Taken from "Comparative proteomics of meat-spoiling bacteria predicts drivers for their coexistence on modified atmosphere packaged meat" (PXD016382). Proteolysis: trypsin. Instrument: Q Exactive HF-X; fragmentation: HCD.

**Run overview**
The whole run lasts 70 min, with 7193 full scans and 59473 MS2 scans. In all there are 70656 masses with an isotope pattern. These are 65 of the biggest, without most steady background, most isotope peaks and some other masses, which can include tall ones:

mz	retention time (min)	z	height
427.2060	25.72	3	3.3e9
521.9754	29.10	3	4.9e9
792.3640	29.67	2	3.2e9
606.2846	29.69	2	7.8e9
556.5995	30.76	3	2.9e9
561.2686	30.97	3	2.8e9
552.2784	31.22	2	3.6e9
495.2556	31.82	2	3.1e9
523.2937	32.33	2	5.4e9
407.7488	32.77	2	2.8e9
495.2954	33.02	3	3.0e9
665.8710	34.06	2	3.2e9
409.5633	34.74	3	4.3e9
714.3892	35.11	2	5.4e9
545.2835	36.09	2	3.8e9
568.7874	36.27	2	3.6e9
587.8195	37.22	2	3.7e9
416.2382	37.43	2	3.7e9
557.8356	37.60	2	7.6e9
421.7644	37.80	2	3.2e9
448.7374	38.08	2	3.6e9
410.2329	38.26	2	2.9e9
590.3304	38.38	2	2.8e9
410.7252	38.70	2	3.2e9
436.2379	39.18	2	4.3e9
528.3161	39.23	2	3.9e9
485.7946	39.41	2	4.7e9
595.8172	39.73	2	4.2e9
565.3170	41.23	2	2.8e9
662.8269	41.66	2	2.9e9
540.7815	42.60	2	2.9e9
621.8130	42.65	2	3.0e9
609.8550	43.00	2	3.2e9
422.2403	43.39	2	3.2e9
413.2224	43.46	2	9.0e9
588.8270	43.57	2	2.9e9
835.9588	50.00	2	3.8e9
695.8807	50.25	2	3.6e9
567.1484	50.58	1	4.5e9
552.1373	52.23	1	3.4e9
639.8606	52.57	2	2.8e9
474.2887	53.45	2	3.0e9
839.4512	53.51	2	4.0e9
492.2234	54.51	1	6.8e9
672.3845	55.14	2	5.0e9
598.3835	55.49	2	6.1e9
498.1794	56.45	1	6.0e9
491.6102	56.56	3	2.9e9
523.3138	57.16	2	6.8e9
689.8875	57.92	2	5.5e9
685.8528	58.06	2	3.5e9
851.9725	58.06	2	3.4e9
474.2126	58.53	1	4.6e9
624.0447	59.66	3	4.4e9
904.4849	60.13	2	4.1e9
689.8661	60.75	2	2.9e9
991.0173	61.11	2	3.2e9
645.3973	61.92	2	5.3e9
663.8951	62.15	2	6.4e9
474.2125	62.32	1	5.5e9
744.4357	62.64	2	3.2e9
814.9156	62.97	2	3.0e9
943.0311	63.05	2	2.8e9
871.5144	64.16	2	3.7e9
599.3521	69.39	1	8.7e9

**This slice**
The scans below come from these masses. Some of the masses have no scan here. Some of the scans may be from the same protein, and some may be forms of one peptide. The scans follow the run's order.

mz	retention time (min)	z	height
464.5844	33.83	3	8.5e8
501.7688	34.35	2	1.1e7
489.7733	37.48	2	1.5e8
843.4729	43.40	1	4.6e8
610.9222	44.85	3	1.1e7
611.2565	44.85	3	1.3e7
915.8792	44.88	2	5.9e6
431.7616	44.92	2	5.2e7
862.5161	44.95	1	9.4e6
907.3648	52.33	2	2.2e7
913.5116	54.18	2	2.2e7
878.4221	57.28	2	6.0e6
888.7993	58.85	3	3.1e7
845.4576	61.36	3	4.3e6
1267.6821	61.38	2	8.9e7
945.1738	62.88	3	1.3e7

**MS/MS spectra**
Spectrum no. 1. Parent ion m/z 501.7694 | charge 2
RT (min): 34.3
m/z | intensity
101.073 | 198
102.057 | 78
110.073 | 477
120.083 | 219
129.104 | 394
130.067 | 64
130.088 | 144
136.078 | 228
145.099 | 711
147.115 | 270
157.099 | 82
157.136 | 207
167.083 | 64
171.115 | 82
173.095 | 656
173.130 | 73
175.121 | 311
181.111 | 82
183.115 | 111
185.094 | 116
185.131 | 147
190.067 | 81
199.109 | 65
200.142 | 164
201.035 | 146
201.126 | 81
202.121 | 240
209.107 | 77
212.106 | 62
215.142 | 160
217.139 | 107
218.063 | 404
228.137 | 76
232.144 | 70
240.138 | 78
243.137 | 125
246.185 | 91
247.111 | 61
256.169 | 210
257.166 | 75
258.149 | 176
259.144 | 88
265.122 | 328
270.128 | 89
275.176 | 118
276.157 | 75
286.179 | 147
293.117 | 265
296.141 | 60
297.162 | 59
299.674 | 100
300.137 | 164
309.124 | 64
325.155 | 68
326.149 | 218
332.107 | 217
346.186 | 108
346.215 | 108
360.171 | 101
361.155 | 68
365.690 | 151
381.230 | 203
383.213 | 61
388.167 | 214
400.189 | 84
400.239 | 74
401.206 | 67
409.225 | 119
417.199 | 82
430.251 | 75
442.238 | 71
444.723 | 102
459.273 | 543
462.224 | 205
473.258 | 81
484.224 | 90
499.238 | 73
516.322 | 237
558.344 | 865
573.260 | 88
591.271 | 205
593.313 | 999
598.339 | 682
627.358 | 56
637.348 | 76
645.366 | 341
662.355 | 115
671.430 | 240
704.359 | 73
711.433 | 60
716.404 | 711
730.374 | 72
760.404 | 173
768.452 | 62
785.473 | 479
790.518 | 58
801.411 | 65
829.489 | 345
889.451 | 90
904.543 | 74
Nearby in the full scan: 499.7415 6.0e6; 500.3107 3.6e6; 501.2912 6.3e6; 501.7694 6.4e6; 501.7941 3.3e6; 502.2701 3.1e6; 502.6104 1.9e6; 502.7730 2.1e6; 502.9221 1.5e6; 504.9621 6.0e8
Annotated peaks: {"558.344": "y5", "459.273": "y4", "785.473": "y7", "218.063": "b2", "175.121": "y1", "671.430": "y6", "332.107": "b3", "346.186": "y3", "473.258": "y8^2", "190.067": "a2", "232.144": "y2", "768.452": "y7-NH3"}
Peptide call: GC[Carbamidomethyl]NIVLNGR
Confidence: 99%
Close rivals: none close
From: 3-oxoacyl-[acyl-carrier-protein] reductase (fabG, A0AAW8RB06)

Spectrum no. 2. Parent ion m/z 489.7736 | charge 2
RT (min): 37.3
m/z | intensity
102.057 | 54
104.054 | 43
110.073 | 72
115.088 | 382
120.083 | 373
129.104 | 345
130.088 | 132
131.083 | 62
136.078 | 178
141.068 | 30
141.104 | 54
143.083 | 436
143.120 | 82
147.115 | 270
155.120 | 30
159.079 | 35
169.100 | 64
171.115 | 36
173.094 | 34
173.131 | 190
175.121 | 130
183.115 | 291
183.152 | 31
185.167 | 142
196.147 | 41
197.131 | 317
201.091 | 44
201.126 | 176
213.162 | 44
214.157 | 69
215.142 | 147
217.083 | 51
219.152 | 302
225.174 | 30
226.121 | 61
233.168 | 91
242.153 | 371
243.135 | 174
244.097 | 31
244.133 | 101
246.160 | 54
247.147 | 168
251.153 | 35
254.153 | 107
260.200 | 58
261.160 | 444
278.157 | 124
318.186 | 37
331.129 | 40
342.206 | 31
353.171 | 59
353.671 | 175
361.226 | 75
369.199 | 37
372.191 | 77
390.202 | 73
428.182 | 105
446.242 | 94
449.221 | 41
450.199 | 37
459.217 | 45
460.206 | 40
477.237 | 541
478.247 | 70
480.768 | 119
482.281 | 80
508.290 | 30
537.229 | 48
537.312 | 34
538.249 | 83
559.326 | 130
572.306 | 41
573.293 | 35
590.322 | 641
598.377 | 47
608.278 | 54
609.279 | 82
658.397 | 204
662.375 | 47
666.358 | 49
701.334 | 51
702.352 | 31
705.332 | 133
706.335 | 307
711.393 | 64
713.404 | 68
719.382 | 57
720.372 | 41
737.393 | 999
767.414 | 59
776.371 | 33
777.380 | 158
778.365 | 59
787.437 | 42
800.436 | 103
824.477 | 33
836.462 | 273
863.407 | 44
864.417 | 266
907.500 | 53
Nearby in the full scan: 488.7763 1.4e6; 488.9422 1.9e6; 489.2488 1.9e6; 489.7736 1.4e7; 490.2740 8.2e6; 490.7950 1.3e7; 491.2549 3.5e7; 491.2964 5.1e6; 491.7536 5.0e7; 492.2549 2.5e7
Annotated peaks: {"737.393": "y6", "590.322": "y5", "477.237": "y4", "261.160": "y2", "143.083": "b2", "115.088": "a2", "120.083": "imm. F", "242.153": "b3", "129.104": "y1-H2O", "219.152": "internal VF-CO", "183.115": "internal LS-H2O", "836.462": "y7", "147.115": "y1", "173.131": "internal LS-CO", "201.126": "internal LS", "247.147": "internal VF", "130.088": "y1-NH3", "480.768": "prec-H2O^2", "244.133": "y2-NH3", "143.120": "internal AV-CO", "372.191": "y3-H2O", "390.202": "y3", "214.157": "a3", "719.382": "y6-H2O", "102.057": "imm. E", "907.500": "y8", "217.083": "internal SE", "720.372": "y6-NH3", "572.306": "y5-H2O", "331.129": "internal SEN", "460.206": "y4-NH3", "318.186": "internal AVF", "369.199": "y6^2", "171.115": "internal AV", "573.293": "y5-NH3", "244.097": "internal EN"}
Peptide call: AAVFLSENK
Confidence: 99%
Close rivals: none close
From: 3-oxoacyl-[acyl-carrier-protein] reductase (fabG, A0AAW8RB06)

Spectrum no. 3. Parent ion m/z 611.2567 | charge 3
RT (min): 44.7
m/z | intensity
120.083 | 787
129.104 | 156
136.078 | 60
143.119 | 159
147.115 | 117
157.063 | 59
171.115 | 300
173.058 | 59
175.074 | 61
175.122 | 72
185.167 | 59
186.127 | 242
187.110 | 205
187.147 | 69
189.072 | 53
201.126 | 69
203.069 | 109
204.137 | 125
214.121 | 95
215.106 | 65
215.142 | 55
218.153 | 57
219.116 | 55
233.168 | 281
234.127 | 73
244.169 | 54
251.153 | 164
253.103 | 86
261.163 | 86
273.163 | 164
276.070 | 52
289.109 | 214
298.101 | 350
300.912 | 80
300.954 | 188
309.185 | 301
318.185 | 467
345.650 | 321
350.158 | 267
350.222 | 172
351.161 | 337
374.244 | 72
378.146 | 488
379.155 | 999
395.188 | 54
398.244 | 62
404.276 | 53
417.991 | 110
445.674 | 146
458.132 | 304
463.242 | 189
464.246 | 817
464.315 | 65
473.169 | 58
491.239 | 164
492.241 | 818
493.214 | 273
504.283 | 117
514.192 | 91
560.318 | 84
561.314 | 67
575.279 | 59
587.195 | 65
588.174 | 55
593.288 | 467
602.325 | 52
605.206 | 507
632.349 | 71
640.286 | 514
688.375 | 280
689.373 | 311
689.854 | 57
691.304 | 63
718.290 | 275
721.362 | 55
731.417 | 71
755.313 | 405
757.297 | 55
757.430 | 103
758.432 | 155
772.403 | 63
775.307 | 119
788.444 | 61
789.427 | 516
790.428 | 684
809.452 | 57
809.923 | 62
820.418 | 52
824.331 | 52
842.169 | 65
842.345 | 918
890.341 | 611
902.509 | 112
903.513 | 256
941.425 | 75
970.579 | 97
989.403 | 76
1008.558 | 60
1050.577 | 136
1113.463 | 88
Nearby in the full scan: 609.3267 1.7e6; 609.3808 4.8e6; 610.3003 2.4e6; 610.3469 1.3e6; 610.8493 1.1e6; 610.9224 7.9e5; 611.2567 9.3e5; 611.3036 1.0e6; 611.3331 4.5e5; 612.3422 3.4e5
Annotated peaks: {"379.155": "b6-H2O^2", "842.345": "y7", "120.083": "imm. F", "890.341": "b7", "640.286": "y5", "605.206": "b4", "318.185": "internal FIG", "755.313": "y6", "298.101": "b2", "458.132": "b3", "718.290": "b5", "493.214": "y4", "129.104": "y1-H2O", "445.674": "b7^2", "775.307": "b6", "147.115": "y1", "1113.463": "y10", "989.403": "b8", "201.126": "y2-NH3", "587.195": "b4-H2O", "218.153": "y2", "757.297": "b6-H2O", "824.331": "y7-H2O"}
Peptide call: C[Carbamidomethyl]HC[Carbamidomethyl]FIGDVSDFDC[Carbamidomethyl]AK via the M+1 peak
Confidence: 99%
Close rivals: none close
From: 3-oxoacyl-[acyl-carrier-protein] reductase (fabG, A0AAW8RB06)

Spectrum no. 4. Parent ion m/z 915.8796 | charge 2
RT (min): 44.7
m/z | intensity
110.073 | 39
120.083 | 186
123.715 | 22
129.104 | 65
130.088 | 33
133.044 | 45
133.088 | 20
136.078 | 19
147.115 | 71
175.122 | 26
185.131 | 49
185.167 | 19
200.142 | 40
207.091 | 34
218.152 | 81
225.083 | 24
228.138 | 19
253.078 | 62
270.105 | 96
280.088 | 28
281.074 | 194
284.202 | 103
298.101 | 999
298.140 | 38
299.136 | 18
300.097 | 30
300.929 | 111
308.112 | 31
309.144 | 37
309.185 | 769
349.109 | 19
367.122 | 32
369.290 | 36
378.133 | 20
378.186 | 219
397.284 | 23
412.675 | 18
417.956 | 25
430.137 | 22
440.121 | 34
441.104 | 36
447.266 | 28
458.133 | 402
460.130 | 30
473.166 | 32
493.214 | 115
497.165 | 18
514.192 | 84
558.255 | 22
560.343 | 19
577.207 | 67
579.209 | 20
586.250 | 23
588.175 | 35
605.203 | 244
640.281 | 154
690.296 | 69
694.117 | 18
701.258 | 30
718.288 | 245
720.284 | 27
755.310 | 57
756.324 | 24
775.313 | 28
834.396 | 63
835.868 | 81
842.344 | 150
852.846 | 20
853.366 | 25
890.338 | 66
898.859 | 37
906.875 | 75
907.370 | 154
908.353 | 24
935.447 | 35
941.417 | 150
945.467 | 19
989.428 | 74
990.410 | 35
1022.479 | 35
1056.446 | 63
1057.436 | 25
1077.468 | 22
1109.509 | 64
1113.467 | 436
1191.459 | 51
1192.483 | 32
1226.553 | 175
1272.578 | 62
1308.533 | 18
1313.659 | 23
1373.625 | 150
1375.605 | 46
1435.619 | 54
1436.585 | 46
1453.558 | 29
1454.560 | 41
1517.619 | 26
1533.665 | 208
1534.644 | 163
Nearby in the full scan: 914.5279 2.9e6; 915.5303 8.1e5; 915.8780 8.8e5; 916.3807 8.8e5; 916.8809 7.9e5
Annotated peaks: {"298.101": "b2", "1113.467": "y10", "458.133": "b3", "718.288": "b5", "605.203": "b4", "378.186": "y3", "1533.665": "y13", "120.083": "imm. F", "1226.553": "y11", "907.370": "prec-NH3^2", "640.281": "y5", "842.344": "y7", "941.417": "y8", "1373.625": "y12", "493.214": "y4", "270.105": "a2", "218.152": "y2", "835.868": "y14^2", "906.875": "prec-H2O^2", "147.115": "y1", "690.296": "a5", "577.207": "a4", "890.338": "b7", "129.104": "y1-H2O", "1056.446": "y9", "755.310": "y6", "133.044": "a1", "1454.560": "b12 13C", "200.142": "y2-H2O", "110.073": "imm. H", "440.121": "b3-H2O", "130.088": "y1-NH3", "308.112": "internal C[Carbamidomethyl]F", "1453.558": "b12", "280.088": "b2-H2O", "775.313": "b6", "430.137": "a3", "558.255": "internal HC[Carbamidomethyl]FI", "378.133": "internal DFD", "412.675": "y7-H2O^2"}
Peptide call: C[Carbamidomethyl]HC[Carbamidomethyl]FIGDVSDFDC[Carbamidomethyl]AK
Confidence: 99%
Close rivals: none close
From: 3-oxoacyl-[acyl-carrier-protein] reductase (fabG, A0AAW8RB06)
Another precursor seems to contribute: IAVIYYSSTGGNTQMAR, charge 2, m/z 916.47; its peaks: y1 175.122, b2 185.131, b3 284.202, b4 397.284, y8 834.396, y9 935.447, y10 1022.479, y11 1109.509, y12 1272.578

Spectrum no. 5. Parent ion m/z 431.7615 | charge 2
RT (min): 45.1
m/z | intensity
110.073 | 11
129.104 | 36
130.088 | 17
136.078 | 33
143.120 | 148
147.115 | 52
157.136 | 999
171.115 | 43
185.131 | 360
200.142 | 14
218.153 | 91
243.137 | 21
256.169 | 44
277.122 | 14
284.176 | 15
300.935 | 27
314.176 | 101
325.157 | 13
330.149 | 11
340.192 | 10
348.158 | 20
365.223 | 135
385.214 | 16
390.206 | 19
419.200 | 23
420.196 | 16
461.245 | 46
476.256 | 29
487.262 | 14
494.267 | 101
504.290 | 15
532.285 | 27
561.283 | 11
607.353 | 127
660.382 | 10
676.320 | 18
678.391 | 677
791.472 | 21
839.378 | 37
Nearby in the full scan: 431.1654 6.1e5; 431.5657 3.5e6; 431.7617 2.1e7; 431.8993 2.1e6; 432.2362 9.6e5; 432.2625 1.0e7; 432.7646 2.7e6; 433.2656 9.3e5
Annotated peaks: {"157.136": "a2", "678.391": "y6", "185.131": "b2", "365.223": "y3", "607.353": "y5", "314.176": "internal ALE", "494.267": "y4", "218.153": "y2", "147.115": "y1", "461.245": "internal ALEF", "256.169": "b3", "129.104": "y1-H2O", "476.256": "y4-H2O", "243.137": "internal LE", "791.472": "y7", "348.158": "internal EFA", "390.206": "internal LEF", "130.088": "y1-NH3", "277.122": "internal EF", "200.142": "y2-H2O", "330.149": "internal EFA-H2O", "660.382": "y6-H2O"}
Peptide call: AIALEFAK
Confidence: 95%
Close rivals: none close
From: 3-oxoacyl-[acyl-carrier-protein] reductase (fabG, A0AAW8RB06)

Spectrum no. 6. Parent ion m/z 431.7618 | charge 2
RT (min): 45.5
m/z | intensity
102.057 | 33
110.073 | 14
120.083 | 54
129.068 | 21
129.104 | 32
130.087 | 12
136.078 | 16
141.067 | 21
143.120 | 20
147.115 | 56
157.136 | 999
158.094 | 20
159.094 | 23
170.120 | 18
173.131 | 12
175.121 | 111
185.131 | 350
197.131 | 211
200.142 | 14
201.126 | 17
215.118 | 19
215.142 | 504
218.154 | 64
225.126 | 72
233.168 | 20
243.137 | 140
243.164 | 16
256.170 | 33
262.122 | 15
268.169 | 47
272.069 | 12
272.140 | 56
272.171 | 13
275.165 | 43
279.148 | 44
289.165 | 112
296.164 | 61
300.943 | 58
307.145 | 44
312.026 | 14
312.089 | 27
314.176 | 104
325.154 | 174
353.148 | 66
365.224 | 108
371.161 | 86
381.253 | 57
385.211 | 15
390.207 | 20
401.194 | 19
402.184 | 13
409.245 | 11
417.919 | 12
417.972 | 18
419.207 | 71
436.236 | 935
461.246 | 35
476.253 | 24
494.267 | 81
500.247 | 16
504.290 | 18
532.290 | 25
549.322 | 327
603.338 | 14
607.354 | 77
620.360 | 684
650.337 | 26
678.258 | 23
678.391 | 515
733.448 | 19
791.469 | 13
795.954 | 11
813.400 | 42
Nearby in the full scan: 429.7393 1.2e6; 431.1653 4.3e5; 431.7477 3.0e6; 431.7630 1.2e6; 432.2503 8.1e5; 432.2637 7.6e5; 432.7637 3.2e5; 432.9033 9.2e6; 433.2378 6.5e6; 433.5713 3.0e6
Same precursor as scan 5 and at about the same time. Shared peaks include that scan's b2, b3, y1, y2, y3, y4, y5 and y6.
Annotated peaks: {"157.136": "a2", "678.391": "y6", "185.131": "b2", "365.224": "y3", "314.176": "internal ALE", "494.267": "y4", "607.354": "y5", "218.154": "y2", "296.164": "internal ALE-H2O", "147.115": "y1", "120.083": "imm. F", "461.246": "internal ALEF", "256.170": "b3", "102.057": "imm. E", "129.104": "y1-H2O", "476.253": "y4-H2O", "390.207": "internal LEF", "201.126": "y2-NH3", "200.142": "y2-H2O", "130.087": "y1-NH3"}
Peptide call: AIALEFAK
Confidence: 95%
Close rivals: none close
From: 3-oxoacyl-[acyl-carrier-protein] reductase (fabG, A0AAW8RB06)

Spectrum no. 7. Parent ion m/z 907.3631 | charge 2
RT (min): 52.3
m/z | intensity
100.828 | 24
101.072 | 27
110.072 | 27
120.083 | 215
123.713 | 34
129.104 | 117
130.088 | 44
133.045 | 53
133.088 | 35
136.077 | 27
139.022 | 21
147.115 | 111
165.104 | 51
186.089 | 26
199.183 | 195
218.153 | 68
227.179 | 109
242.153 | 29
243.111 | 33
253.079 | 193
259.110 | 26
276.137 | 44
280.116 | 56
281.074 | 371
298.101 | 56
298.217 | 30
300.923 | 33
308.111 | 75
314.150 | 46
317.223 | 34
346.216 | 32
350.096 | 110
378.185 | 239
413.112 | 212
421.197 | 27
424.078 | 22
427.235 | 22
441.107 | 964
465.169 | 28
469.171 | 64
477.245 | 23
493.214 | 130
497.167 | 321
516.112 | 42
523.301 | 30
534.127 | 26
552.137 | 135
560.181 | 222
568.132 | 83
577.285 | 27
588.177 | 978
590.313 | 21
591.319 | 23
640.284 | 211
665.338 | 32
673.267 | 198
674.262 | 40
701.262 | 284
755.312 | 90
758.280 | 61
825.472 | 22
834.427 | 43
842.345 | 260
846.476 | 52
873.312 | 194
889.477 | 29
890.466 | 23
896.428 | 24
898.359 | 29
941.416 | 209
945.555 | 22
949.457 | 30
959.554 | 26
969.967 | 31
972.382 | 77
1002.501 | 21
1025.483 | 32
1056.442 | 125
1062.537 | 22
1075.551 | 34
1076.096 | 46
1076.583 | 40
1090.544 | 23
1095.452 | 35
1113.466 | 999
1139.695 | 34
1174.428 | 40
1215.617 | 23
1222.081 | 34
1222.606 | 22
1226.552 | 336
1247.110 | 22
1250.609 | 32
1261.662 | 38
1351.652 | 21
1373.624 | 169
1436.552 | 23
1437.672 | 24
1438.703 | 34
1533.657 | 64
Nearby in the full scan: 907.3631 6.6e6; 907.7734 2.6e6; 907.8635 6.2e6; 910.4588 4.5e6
Relative to scan 4, the neutral mass is about 17.03 Da lighter. The peaks in common include scan 4's y6, y7, y8, y9, y10, y11, y12 and y13. Shifted by that mass: that scan's b2 to 281.074, b3 to 441.107, b4 to 588.177, b5 to 701.262, b6 to 758.280.
Annotated peaks: {"1113.466": "y10", "588.177": "b4", "441.107": "b3", "281.074": "b2", "1226.552": "y11", "701.262": "b5", "842.345": "y7", "378.185": "y3", "560.181": "a4", "120.083": "imm. F", "413.112": "a3", "640.284": "y5", "941.416": "y8", "673.267": "a5", "873.312": "b7", "253.079": "a2", "1373.624": "y12", "493.214": "y4", "1056.442": "y9", "129.104": "y1-H2O", "147.115": "y1", "755.312": "y6", "972.382": "b8", "308.111": "internal C[Carbamidomethyl]F", "218.153": "y2", "1533.657": "y13", "758.280": "b6", "280.116": "internal C[Carbamidomethyl]F-CO", "298.101": "internal HC[Carbamidomethyl]", "133.045": "imm. C(cam)", "130.088": "y1-NH3", "1095.452": "y10-H2O", "898.359": "prec-H2O^2", "465.169": "internal SDFD", "421.197": "internal C[Carbamidomethyl]FI", "110.072": "imm. H", "1436.552": "b12"}
Peptide call: C[Pyro-carbamidomethyl]HC[Carbamidomethyl]FIGDVSDFDC[Carbamidomethyl]AK
Confidence: 75%
Close rivals: none close
From: 3-oxoacyl-[acyl-carrier-protein] reductase (fabG, A0AAW8RB06), if the peptide is right

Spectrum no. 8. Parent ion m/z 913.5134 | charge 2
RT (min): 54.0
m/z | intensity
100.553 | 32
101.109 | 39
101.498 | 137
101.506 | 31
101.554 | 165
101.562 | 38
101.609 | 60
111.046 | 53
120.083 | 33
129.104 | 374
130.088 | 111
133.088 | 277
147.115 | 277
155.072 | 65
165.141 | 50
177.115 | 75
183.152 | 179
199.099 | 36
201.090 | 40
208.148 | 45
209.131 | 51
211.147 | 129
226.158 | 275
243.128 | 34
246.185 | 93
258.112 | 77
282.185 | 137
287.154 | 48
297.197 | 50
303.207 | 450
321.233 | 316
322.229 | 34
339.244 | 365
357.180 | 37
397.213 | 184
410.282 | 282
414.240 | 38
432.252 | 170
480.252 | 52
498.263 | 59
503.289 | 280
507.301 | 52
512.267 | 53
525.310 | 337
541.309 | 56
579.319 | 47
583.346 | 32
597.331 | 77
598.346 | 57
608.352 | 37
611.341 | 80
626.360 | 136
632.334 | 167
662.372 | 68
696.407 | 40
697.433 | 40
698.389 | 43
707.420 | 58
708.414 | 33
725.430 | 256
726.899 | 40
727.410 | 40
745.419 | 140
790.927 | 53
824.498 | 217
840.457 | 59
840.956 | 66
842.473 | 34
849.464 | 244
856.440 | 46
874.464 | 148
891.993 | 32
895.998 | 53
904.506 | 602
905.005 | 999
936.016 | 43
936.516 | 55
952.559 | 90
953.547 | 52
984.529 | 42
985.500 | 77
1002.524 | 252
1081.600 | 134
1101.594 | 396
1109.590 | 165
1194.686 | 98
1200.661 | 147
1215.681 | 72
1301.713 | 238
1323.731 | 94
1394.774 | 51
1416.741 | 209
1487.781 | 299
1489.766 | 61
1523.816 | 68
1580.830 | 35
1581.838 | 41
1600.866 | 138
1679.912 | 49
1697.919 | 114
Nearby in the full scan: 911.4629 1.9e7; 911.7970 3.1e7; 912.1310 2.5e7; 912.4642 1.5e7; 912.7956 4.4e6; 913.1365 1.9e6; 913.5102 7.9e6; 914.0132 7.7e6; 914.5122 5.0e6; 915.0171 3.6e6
Annotated peaks: {"905.005": "prec-NH3^2", "904.506": "prec-H2O^2", "303.207": "y3", "1101.594": "y10", "129.104": "y1-H2O", "339.244": "b3", "525.310": "b5", "321.233": "b3-H2O", "1487.781": "y14", "410.282": "b4", "503.289": "y5", "147.115": "y1", "226.158": "b2", "725.430": "b7", "1002.524": "y9", "849.464": "y16^2", "1301.713": "y12", "824.498": "b8", "1416.741": "y13", "397.213": "internal PIAD", "183.152": "internal PI-CO", "432.252": "y4", "632.334": "y6", "874.464": "y8", "1200.661": "y11", "745.419": "y7", "1600.866": "y15", "282.185": "internal PIA", "626.360": "b6", "1081.600": "b10", "211.147": "internal PI", "1697.919": "y16", "130.088": "y1-NH3", "1194.686": "b11", "1323.731": "b12", "246.185": "y2", "952.559": "b9", "597.331": "internal PIADTV", "985.500": "y9-NH3", "258.112": "internal QE", "1523.816": "b14", "662.372": "b12^2", "840.956": "y16-NH3^2", "498.263": "internal PIADT", "840.457": "b16^2", "707.420": "b7-H2O", "541.309": "b10^2", "790.927": "b15^2", "507.301": "b5-H2O", "1394.774": "b13", "209.131": "b2-NH3", "1679.912": "b16", "208.148": "b2-H2O", "1581.838": "b15 13C", "697.433": "a7", "201.090": "internal EA", "727.410": "y7-H2O", "101.109": "a1", "414.240": "y4-H2O", "357.180": "internal VQE", "608.352": "b6-H2O", "1580.830": "b15"}
Peptide call: KPIADTVVQEIEAEGVK
Confidence: 99%
Close rivals: none close
From: 3-oxoacyl-[acyl-carrier-protein] reductase (fabG, A0AAW8RB06)

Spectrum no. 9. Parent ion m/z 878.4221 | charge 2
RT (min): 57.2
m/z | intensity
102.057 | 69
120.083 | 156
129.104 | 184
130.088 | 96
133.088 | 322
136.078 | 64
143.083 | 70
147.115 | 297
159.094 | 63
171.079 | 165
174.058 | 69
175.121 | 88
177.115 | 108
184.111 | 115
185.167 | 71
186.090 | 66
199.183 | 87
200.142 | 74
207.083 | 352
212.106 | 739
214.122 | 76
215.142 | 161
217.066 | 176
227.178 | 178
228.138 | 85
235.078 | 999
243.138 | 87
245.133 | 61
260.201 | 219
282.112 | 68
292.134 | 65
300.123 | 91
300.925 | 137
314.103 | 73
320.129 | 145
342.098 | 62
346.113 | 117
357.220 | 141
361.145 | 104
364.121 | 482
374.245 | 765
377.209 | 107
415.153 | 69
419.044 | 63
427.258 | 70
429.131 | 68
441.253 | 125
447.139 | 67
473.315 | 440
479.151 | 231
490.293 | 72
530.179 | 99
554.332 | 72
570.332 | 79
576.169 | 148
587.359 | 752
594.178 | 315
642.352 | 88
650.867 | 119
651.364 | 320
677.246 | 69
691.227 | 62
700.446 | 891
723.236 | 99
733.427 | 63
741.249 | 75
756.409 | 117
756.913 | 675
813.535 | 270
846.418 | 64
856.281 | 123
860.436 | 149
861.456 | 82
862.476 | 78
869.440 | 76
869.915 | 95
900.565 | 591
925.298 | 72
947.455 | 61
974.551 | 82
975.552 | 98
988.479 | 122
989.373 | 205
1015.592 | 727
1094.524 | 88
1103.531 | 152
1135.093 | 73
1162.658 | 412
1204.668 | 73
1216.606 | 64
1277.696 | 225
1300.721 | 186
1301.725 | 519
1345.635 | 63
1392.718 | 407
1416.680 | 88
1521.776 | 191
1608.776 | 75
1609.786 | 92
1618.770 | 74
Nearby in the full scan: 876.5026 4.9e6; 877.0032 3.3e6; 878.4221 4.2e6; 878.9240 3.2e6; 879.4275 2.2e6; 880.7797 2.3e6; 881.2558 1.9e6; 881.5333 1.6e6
Annotated peaks: {"235.078": "b2", "700.446": "y6", "374.245": "y3", "587.359": "y5", "1015.592": "y9", "900.565": "y8", "364.121": "b3", "473.315": "y4", "1162.658": "y10", "1392.718": "y12", "207.083": "a2", "594.178": "b5", "147.115": "y1", "813.535": "y7", "479.151": "b4", "1277.696": "y11", "260.201": "y2", "1521.776": "y13", "129.104": "y1-H2O", "227.178": "internal IL", "217.066": "b2-H2O", "171.079": "b2-CH4SO", "120.083": "imm. F", "576.169": "b5-H2O", "357.220": "y3-NH3", "441.253": "internal LNVN", "856.281": "b7", "346.113": "b3-H2O", "530.179": "b5-CH4SO", "723.236": "b6-H2O", "130.088": "y1-NH3", "869.915": "prec-NH3^2", "300.123": "b3-CH4SO", "199.183": "internal IL-CO", "228.138": "internal LN", "570.332": "y5-NH3", "214.122": "internal NV", "741.249": "b6", "200.142": "internal LN-CO", "925.298": "b8-H2O", "677.246": "b6-CH4SO", "102.057": "imm. E", "415.153": "b4-CH4SO", "447.139": "internal SEDD", "846.418": "prec-CH4SO^2"}
Peptide call: M[Oxidation]SEDDFDSILNVNLK
Confidence: 99%
Close rivals: none close
From: 3-oxoacyl-[acyl-carrier-protein] reductase (fabG, A0AAW8RB06)

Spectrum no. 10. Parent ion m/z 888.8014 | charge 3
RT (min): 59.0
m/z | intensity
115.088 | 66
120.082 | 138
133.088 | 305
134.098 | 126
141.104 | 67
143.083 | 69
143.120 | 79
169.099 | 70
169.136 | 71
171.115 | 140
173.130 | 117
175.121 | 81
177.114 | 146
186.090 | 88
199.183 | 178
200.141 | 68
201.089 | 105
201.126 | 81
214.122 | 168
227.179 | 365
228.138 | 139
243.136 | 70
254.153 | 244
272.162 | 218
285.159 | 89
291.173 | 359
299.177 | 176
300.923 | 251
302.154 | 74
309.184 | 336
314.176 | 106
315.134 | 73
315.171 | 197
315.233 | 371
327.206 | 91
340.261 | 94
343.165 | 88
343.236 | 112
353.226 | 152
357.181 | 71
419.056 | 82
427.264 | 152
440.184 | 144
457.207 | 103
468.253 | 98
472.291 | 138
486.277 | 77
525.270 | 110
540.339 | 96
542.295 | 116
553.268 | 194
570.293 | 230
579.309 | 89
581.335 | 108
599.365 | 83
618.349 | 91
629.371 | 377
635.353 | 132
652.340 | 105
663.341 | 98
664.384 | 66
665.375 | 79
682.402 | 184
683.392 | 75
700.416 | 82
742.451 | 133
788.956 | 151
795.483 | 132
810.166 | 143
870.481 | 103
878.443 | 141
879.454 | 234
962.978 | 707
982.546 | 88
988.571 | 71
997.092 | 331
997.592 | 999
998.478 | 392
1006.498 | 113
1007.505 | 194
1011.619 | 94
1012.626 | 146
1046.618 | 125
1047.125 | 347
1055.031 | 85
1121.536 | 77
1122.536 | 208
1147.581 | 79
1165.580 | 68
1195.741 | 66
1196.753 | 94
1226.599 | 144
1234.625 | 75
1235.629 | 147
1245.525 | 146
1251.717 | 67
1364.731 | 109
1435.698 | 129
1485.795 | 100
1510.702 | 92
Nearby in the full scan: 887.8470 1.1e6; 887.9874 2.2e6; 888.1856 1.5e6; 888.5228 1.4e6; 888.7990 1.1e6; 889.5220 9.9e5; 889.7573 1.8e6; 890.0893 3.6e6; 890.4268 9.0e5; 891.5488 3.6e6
Annotated peaks: {"962.978": "y17^2", "998.478": "y18^2", "254.153": "b3-H2O", "272.162": "b3", "353.226": "b4-H2O", "171.115": "b2", "120.082": "imm. F", "468.253": "b5-NH3", "1510.702": "y13", "1055.031": "y19^2", "1147.581": "y21^2", "143.120": "a2", "1165.580": "y10"}
Peptide call: GITVNAIAPGFIETDMTDELSDKVK
Confidence: 90%
Close rivals: none close
From: 3-oxoacyl-[acyl-carrier-protein] reductase (fabG, A0AAW8RB06)

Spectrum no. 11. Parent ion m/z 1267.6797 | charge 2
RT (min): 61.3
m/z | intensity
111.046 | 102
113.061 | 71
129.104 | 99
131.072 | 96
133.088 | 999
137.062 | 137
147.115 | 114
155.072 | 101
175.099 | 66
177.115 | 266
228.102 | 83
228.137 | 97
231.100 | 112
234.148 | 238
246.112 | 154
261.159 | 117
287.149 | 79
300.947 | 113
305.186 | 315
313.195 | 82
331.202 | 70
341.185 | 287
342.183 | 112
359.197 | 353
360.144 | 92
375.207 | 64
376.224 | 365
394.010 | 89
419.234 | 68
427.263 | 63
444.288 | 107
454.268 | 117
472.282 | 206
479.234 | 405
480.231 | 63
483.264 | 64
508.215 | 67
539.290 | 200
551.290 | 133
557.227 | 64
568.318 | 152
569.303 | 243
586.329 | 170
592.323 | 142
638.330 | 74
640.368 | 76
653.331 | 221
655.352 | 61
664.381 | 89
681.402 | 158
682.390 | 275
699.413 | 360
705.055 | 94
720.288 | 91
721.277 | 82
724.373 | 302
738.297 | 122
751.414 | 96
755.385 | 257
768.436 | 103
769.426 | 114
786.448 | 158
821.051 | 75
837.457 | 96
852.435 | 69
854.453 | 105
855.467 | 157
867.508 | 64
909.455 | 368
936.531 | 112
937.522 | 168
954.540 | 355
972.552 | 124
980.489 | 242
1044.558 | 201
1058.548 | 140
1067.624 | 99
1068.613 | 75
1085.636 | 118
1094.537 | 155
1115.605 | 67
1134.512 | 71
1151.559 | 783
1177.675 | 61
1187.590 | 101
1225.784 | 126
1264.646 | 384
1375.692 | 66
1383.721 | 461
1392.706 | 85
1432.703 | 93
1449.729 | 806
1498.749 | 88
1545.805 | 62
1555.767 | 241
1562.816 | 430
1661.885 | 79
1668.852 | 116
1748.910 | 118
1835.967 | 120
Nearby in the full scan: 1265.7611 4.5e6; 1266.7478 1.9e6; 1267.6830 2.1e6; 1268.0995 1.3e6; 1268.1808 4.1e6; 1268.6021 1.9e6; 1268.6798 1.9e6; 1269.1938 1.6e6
Annotated peaks: {"1449.729": "y15", "1151.559": "y12", "1562.816": "y16", "1264.646": "y13", "909.455": "y9", "376.224": "y4", "699.413": "b7", "954.540": "b10-H2O", "359.197": "b4", "305.186": "y3", "724.373": "y7", "341.185": "b4-H2O", "682.390": "b7-NH3", "569.303": "b6-NH3", "980.489": "y10", "234.148": "y2", "653.331": "y6", "472.282": "b5", "539.290": "y5", "586.329": "b6", "681.402": "b7-H2O", "786.448": "b8", "855.467": "b9-H2O", "1094.537": "y11", "246.112": "b3", "568.318": "b6-H2O", "972.552": "b10", "1085.636": "b11", "1748.910": "y18", "454.268": "b5-H2O", "769.426": "b8-NH3", "147.115": "y1", "444.288": "a5", "768.436": "b8-H2O", "129.104": "y1-H2O", "1067.624": "b11-H2O", "228.137": "internal IN", "1432.703": "y15-NH3", "1392.706": "y14", "228.102": "b3-H2O", "1661.885": "y17", "1068.613": "b11-NH3", "331.202": "a4", "852.435": "y8"}
Peptide call: SGTIINLSSVIGQIGNAGQANYAASK
Confidence: 99%
Close rivals: none close
From: 3-oxoacyl-[acyl-carrier-protein] reductase (fabG, A0AAW8RB06)

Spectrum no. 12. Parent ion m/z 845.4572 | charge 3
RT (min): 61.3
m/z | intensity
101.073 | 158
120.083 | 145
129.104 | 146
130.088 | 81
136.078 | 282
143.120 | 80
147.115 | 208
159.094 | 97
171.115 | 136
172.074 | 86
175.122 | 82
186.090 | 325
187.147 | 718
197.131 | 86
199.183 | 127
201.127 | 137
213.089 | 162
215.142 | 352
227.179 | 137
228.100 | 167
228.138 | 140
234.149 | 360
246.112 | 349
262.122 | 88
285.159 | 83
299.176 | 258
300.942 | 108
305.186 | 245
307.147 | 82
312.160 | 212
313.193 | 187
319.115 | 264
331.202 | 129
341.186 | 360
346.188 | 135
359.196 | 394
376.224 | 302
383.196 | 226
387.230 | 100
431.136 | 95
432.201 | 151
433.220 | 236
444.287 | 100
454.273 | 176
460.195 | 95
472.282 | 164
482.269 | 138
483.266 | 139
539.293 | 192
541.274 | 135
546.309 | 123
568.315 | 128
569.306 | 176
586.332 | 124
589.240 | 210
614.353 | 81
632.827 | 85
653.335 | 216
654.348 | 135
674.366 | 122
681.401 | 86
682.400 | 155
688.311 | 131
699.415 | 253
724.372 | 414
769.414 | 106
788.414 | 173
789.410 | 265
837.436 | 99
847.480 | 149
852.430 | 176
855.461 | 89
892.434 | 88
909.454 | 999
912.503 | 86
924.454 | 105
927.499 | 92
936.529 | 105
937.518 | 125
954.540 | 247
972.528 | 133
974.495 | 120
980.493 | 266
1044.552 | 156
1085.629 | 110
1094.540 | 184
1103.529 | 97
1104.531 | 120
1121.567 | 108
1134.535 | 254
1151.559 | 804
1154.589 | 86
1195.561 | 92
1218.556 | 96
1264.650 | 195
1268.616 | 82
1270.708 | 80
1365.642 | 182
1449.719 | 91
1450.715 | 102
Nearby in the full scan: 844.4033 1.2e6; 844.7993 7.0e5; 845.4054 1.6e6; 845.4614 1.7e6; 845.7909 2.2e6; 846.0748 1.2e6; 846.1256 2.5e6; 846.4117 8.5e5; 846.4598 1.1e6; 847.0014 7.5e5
The same neutral mass as scan 11, at another charge and at about the same time. Shared peaks include that scan's y7, y8, y9, y10, y11, y12, y13 and y15.
Annotated peaks: {"909.454": "y9", "1151.559": "y12", "187.147": "internal TI-CO", "724.372": "y7", "359.196": "b4", "234.149": "y2", "341.186": "b4-H2O", "215.142": "internal TI", "246.112": "b3", "186.090": "internal GQ", "376.224": "y4", "136.078": "imm. Y", "980.493": "y10", "299.176": "internal IGQ", "1134.535": "y12-NH3", "699.415": "b7", "954.540": "b10-H2O", "305.186": "y3", "653.335": "y6", "147.115": "y1", "1264.650": "y13", "539.293": "y5", "1094.540": "y11", "569.306": "b6-NH3", "454.273": "b5-H2O", "852.430": "y8", "228.100": "b3-H2O", "472.282": "b5", "101.073": "imm. Q", "129.104": "y1-H2O", "228.138": "internal IN", "227.179": "internal II", "201.127": "internal LS", "171.115": "internal IG", "331.202": "a4", "568.315": "b6-H2O", "199.183": "internal II-CO", "586.332": "b6", "1085.629": "b11", "769.414": "b8-NH3", "1450.715": "y15 13C", "444.287": "a5", "387.230": "internal LSSV", "1449.719": "y15", "855.461": "b9-H2O", "892.434": "y9-NH3", "197.131": "internal TI-H2O", "681.401": "b7-H2O", "172.074": "internal GN", "632.827": "y13^2", "285.159": "internal IGN", "130.088": "y1-NH3", "1270.708": "b13", "143.120": "internal IG-CO"}
Peptide call: SGTIINLSSVIGQIGNAGQANYAASK
Confidence: 99%
Close rivals: none close
From: 3-oxoacyl-[acyl-carrier-protein] reductase (fabG, A0AAW8RB06)

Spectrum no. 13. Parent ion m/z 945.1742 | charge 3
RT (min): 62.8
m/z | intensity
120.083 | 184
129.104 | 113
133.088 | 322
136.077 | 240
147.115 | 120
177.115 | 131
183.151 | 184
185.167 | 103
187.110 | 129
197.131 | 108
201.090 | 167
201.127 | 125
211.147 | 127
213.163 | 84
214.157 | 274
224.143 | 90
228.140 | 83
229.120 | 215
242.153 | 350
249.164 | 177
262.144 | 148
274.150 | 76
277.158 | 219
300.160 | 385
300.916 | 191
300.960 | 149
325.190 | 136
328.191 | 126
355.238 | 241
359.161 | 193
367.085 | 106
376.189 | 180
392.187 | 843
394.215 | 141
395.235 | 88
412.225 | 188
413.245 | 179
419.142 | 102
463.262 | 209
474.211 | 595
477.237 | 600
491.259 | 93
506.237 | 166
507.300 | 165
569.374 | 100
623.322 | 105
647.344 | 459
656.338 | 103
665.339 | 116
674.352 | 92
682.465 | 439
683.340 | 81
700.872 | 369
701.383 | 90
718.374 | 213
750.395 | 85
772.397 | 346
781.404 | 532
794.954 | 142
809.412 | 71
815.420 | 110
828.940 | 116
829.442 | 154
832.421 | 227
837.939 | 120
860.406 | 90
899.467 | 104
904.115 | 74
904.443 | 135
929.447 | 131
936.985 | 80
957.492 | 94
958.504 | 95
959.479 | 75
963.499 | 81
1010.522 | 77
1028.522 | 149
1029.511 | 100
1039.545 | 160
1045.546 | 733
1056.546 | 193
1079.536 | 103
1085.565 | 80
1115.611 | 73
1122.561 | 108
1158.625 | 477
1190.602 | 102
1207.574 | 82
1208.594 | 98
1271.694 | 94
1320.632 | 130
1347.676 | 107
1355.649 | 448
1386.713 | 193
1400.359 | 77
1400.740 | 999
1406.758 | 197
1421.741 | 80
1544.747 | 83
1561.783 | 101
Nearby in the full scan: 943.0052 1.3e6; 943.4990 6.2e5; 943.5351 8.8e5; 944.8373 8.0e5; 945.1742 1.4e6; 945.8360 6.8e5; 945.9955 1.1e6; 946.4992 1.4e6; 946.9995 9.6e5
Annotated peaks: {"1045.546": "y10", "477.237": "y4", "781.404": "b14^2", "1158.625": "y11", "647.344": "y6", "242.153": "b2", "772.397": "b14-H2O^2", "214.157": "a2", "355.238": "b3", "832.421": "y8", "718.374": "y7", "359.161": "y3-NH3", "1386.713": "y13", "1056.546": "b9", "120.083": "imm. F", "376.189": "y3", "1039.545": "b9-NH3", "829.442": "b15-NH3^2", "1028.522": "y10-NH3", "262.144": "y2", "929.447": "y9-NH3", "328.191": "internal VDI", "837.939": "b15^2", "147.115": "y1", "665.339": "b12-H2O^2", "828.940": "b15-H2O^2", "129.104": "y1-H2O", "815.420": "y16^2", "1347.676": "b12", "1561.783": "b14", "958.504": "b8 13C", "957.492": "b8", "1271.694": "y12", "674.352": "b12^2", "224.143": "b2-H2O", "1544.747": "b14-NH3", "683.340": "b6-NH3"}
Peptide call: QLIDETKEVFGSVDILVNNAGITNDK via the M+1 peak
Confidence: 99%
Close rivals: none close
From: 3-oxoacyl-[acyl-carrier-protein] reductase (fabG, A0AAW8RB06)

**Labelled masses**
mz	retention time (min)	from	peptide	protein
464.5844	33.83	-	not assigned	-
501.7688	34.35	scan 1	GC[Carbamidomethyl]NIVLNGR	fabG
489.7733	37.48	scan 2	AAVFLSENK	fabG
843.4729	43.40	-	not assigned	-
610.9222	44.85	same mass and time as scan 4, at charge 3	C[Carbamidomethyl]HC[Carbamidomethyl]FIGDVSDFDC[Carbamidomethyl]AK	fabG
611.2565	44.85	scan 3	C[Carbamidomethyl]HC[Carbamidomethyl]FIGDVSDFDC[Carbamidomethyl]AK via the M+1 peak	fabG
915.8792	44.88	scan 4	C[Carbamidomethyl]HC[Carbamidomethyl]FIGDVSDFDC[Carbamidomethyl]AK	fabG
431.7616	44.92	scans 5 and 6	AIALEFAK	fabG
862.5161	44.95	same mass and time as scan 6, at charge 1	AIALEFAK	fabG
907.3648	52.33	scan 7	C[Pyro-carbamidomethyl]HC[Carbamidomethyl]FIGDVSDFDC[Carbamidomethyl]AK (uncertain)	fabG, if the peptide is right
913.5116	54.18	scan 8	KPIADTVVQEIEAEGVK	fabG
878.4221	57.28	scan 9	M[Oxidation]SEDDFDSILNVNLK	fabG
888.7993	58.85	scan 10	GITVNAIAPGFIETDMTDELSDKVK	fabG
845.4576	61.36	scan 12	SGTIINLSSVIGQIGNAGQANYAASK	fabG
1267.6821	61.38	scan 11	SGTIINLSSVIGQIGNAGQANYAASK	fabG
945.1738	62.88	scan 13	QLIDETKEVFGSVDILVNNAGITNDK via the M+1 peak	fabG

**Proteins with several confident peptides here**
- Scans 1, 2, 3, 4, 5, 6, 8, 9, 10, 11, 12 and 13: 9 peptides of 3-oxoacyl-[acyl-carrier-protein] reductase (fabG, A0AAW8RB06). These scans cover residues 20-27, 29-95, 100-114, 132-157, 175-199 and 220-228 of its 245 residues. Scan 7 may belong here too.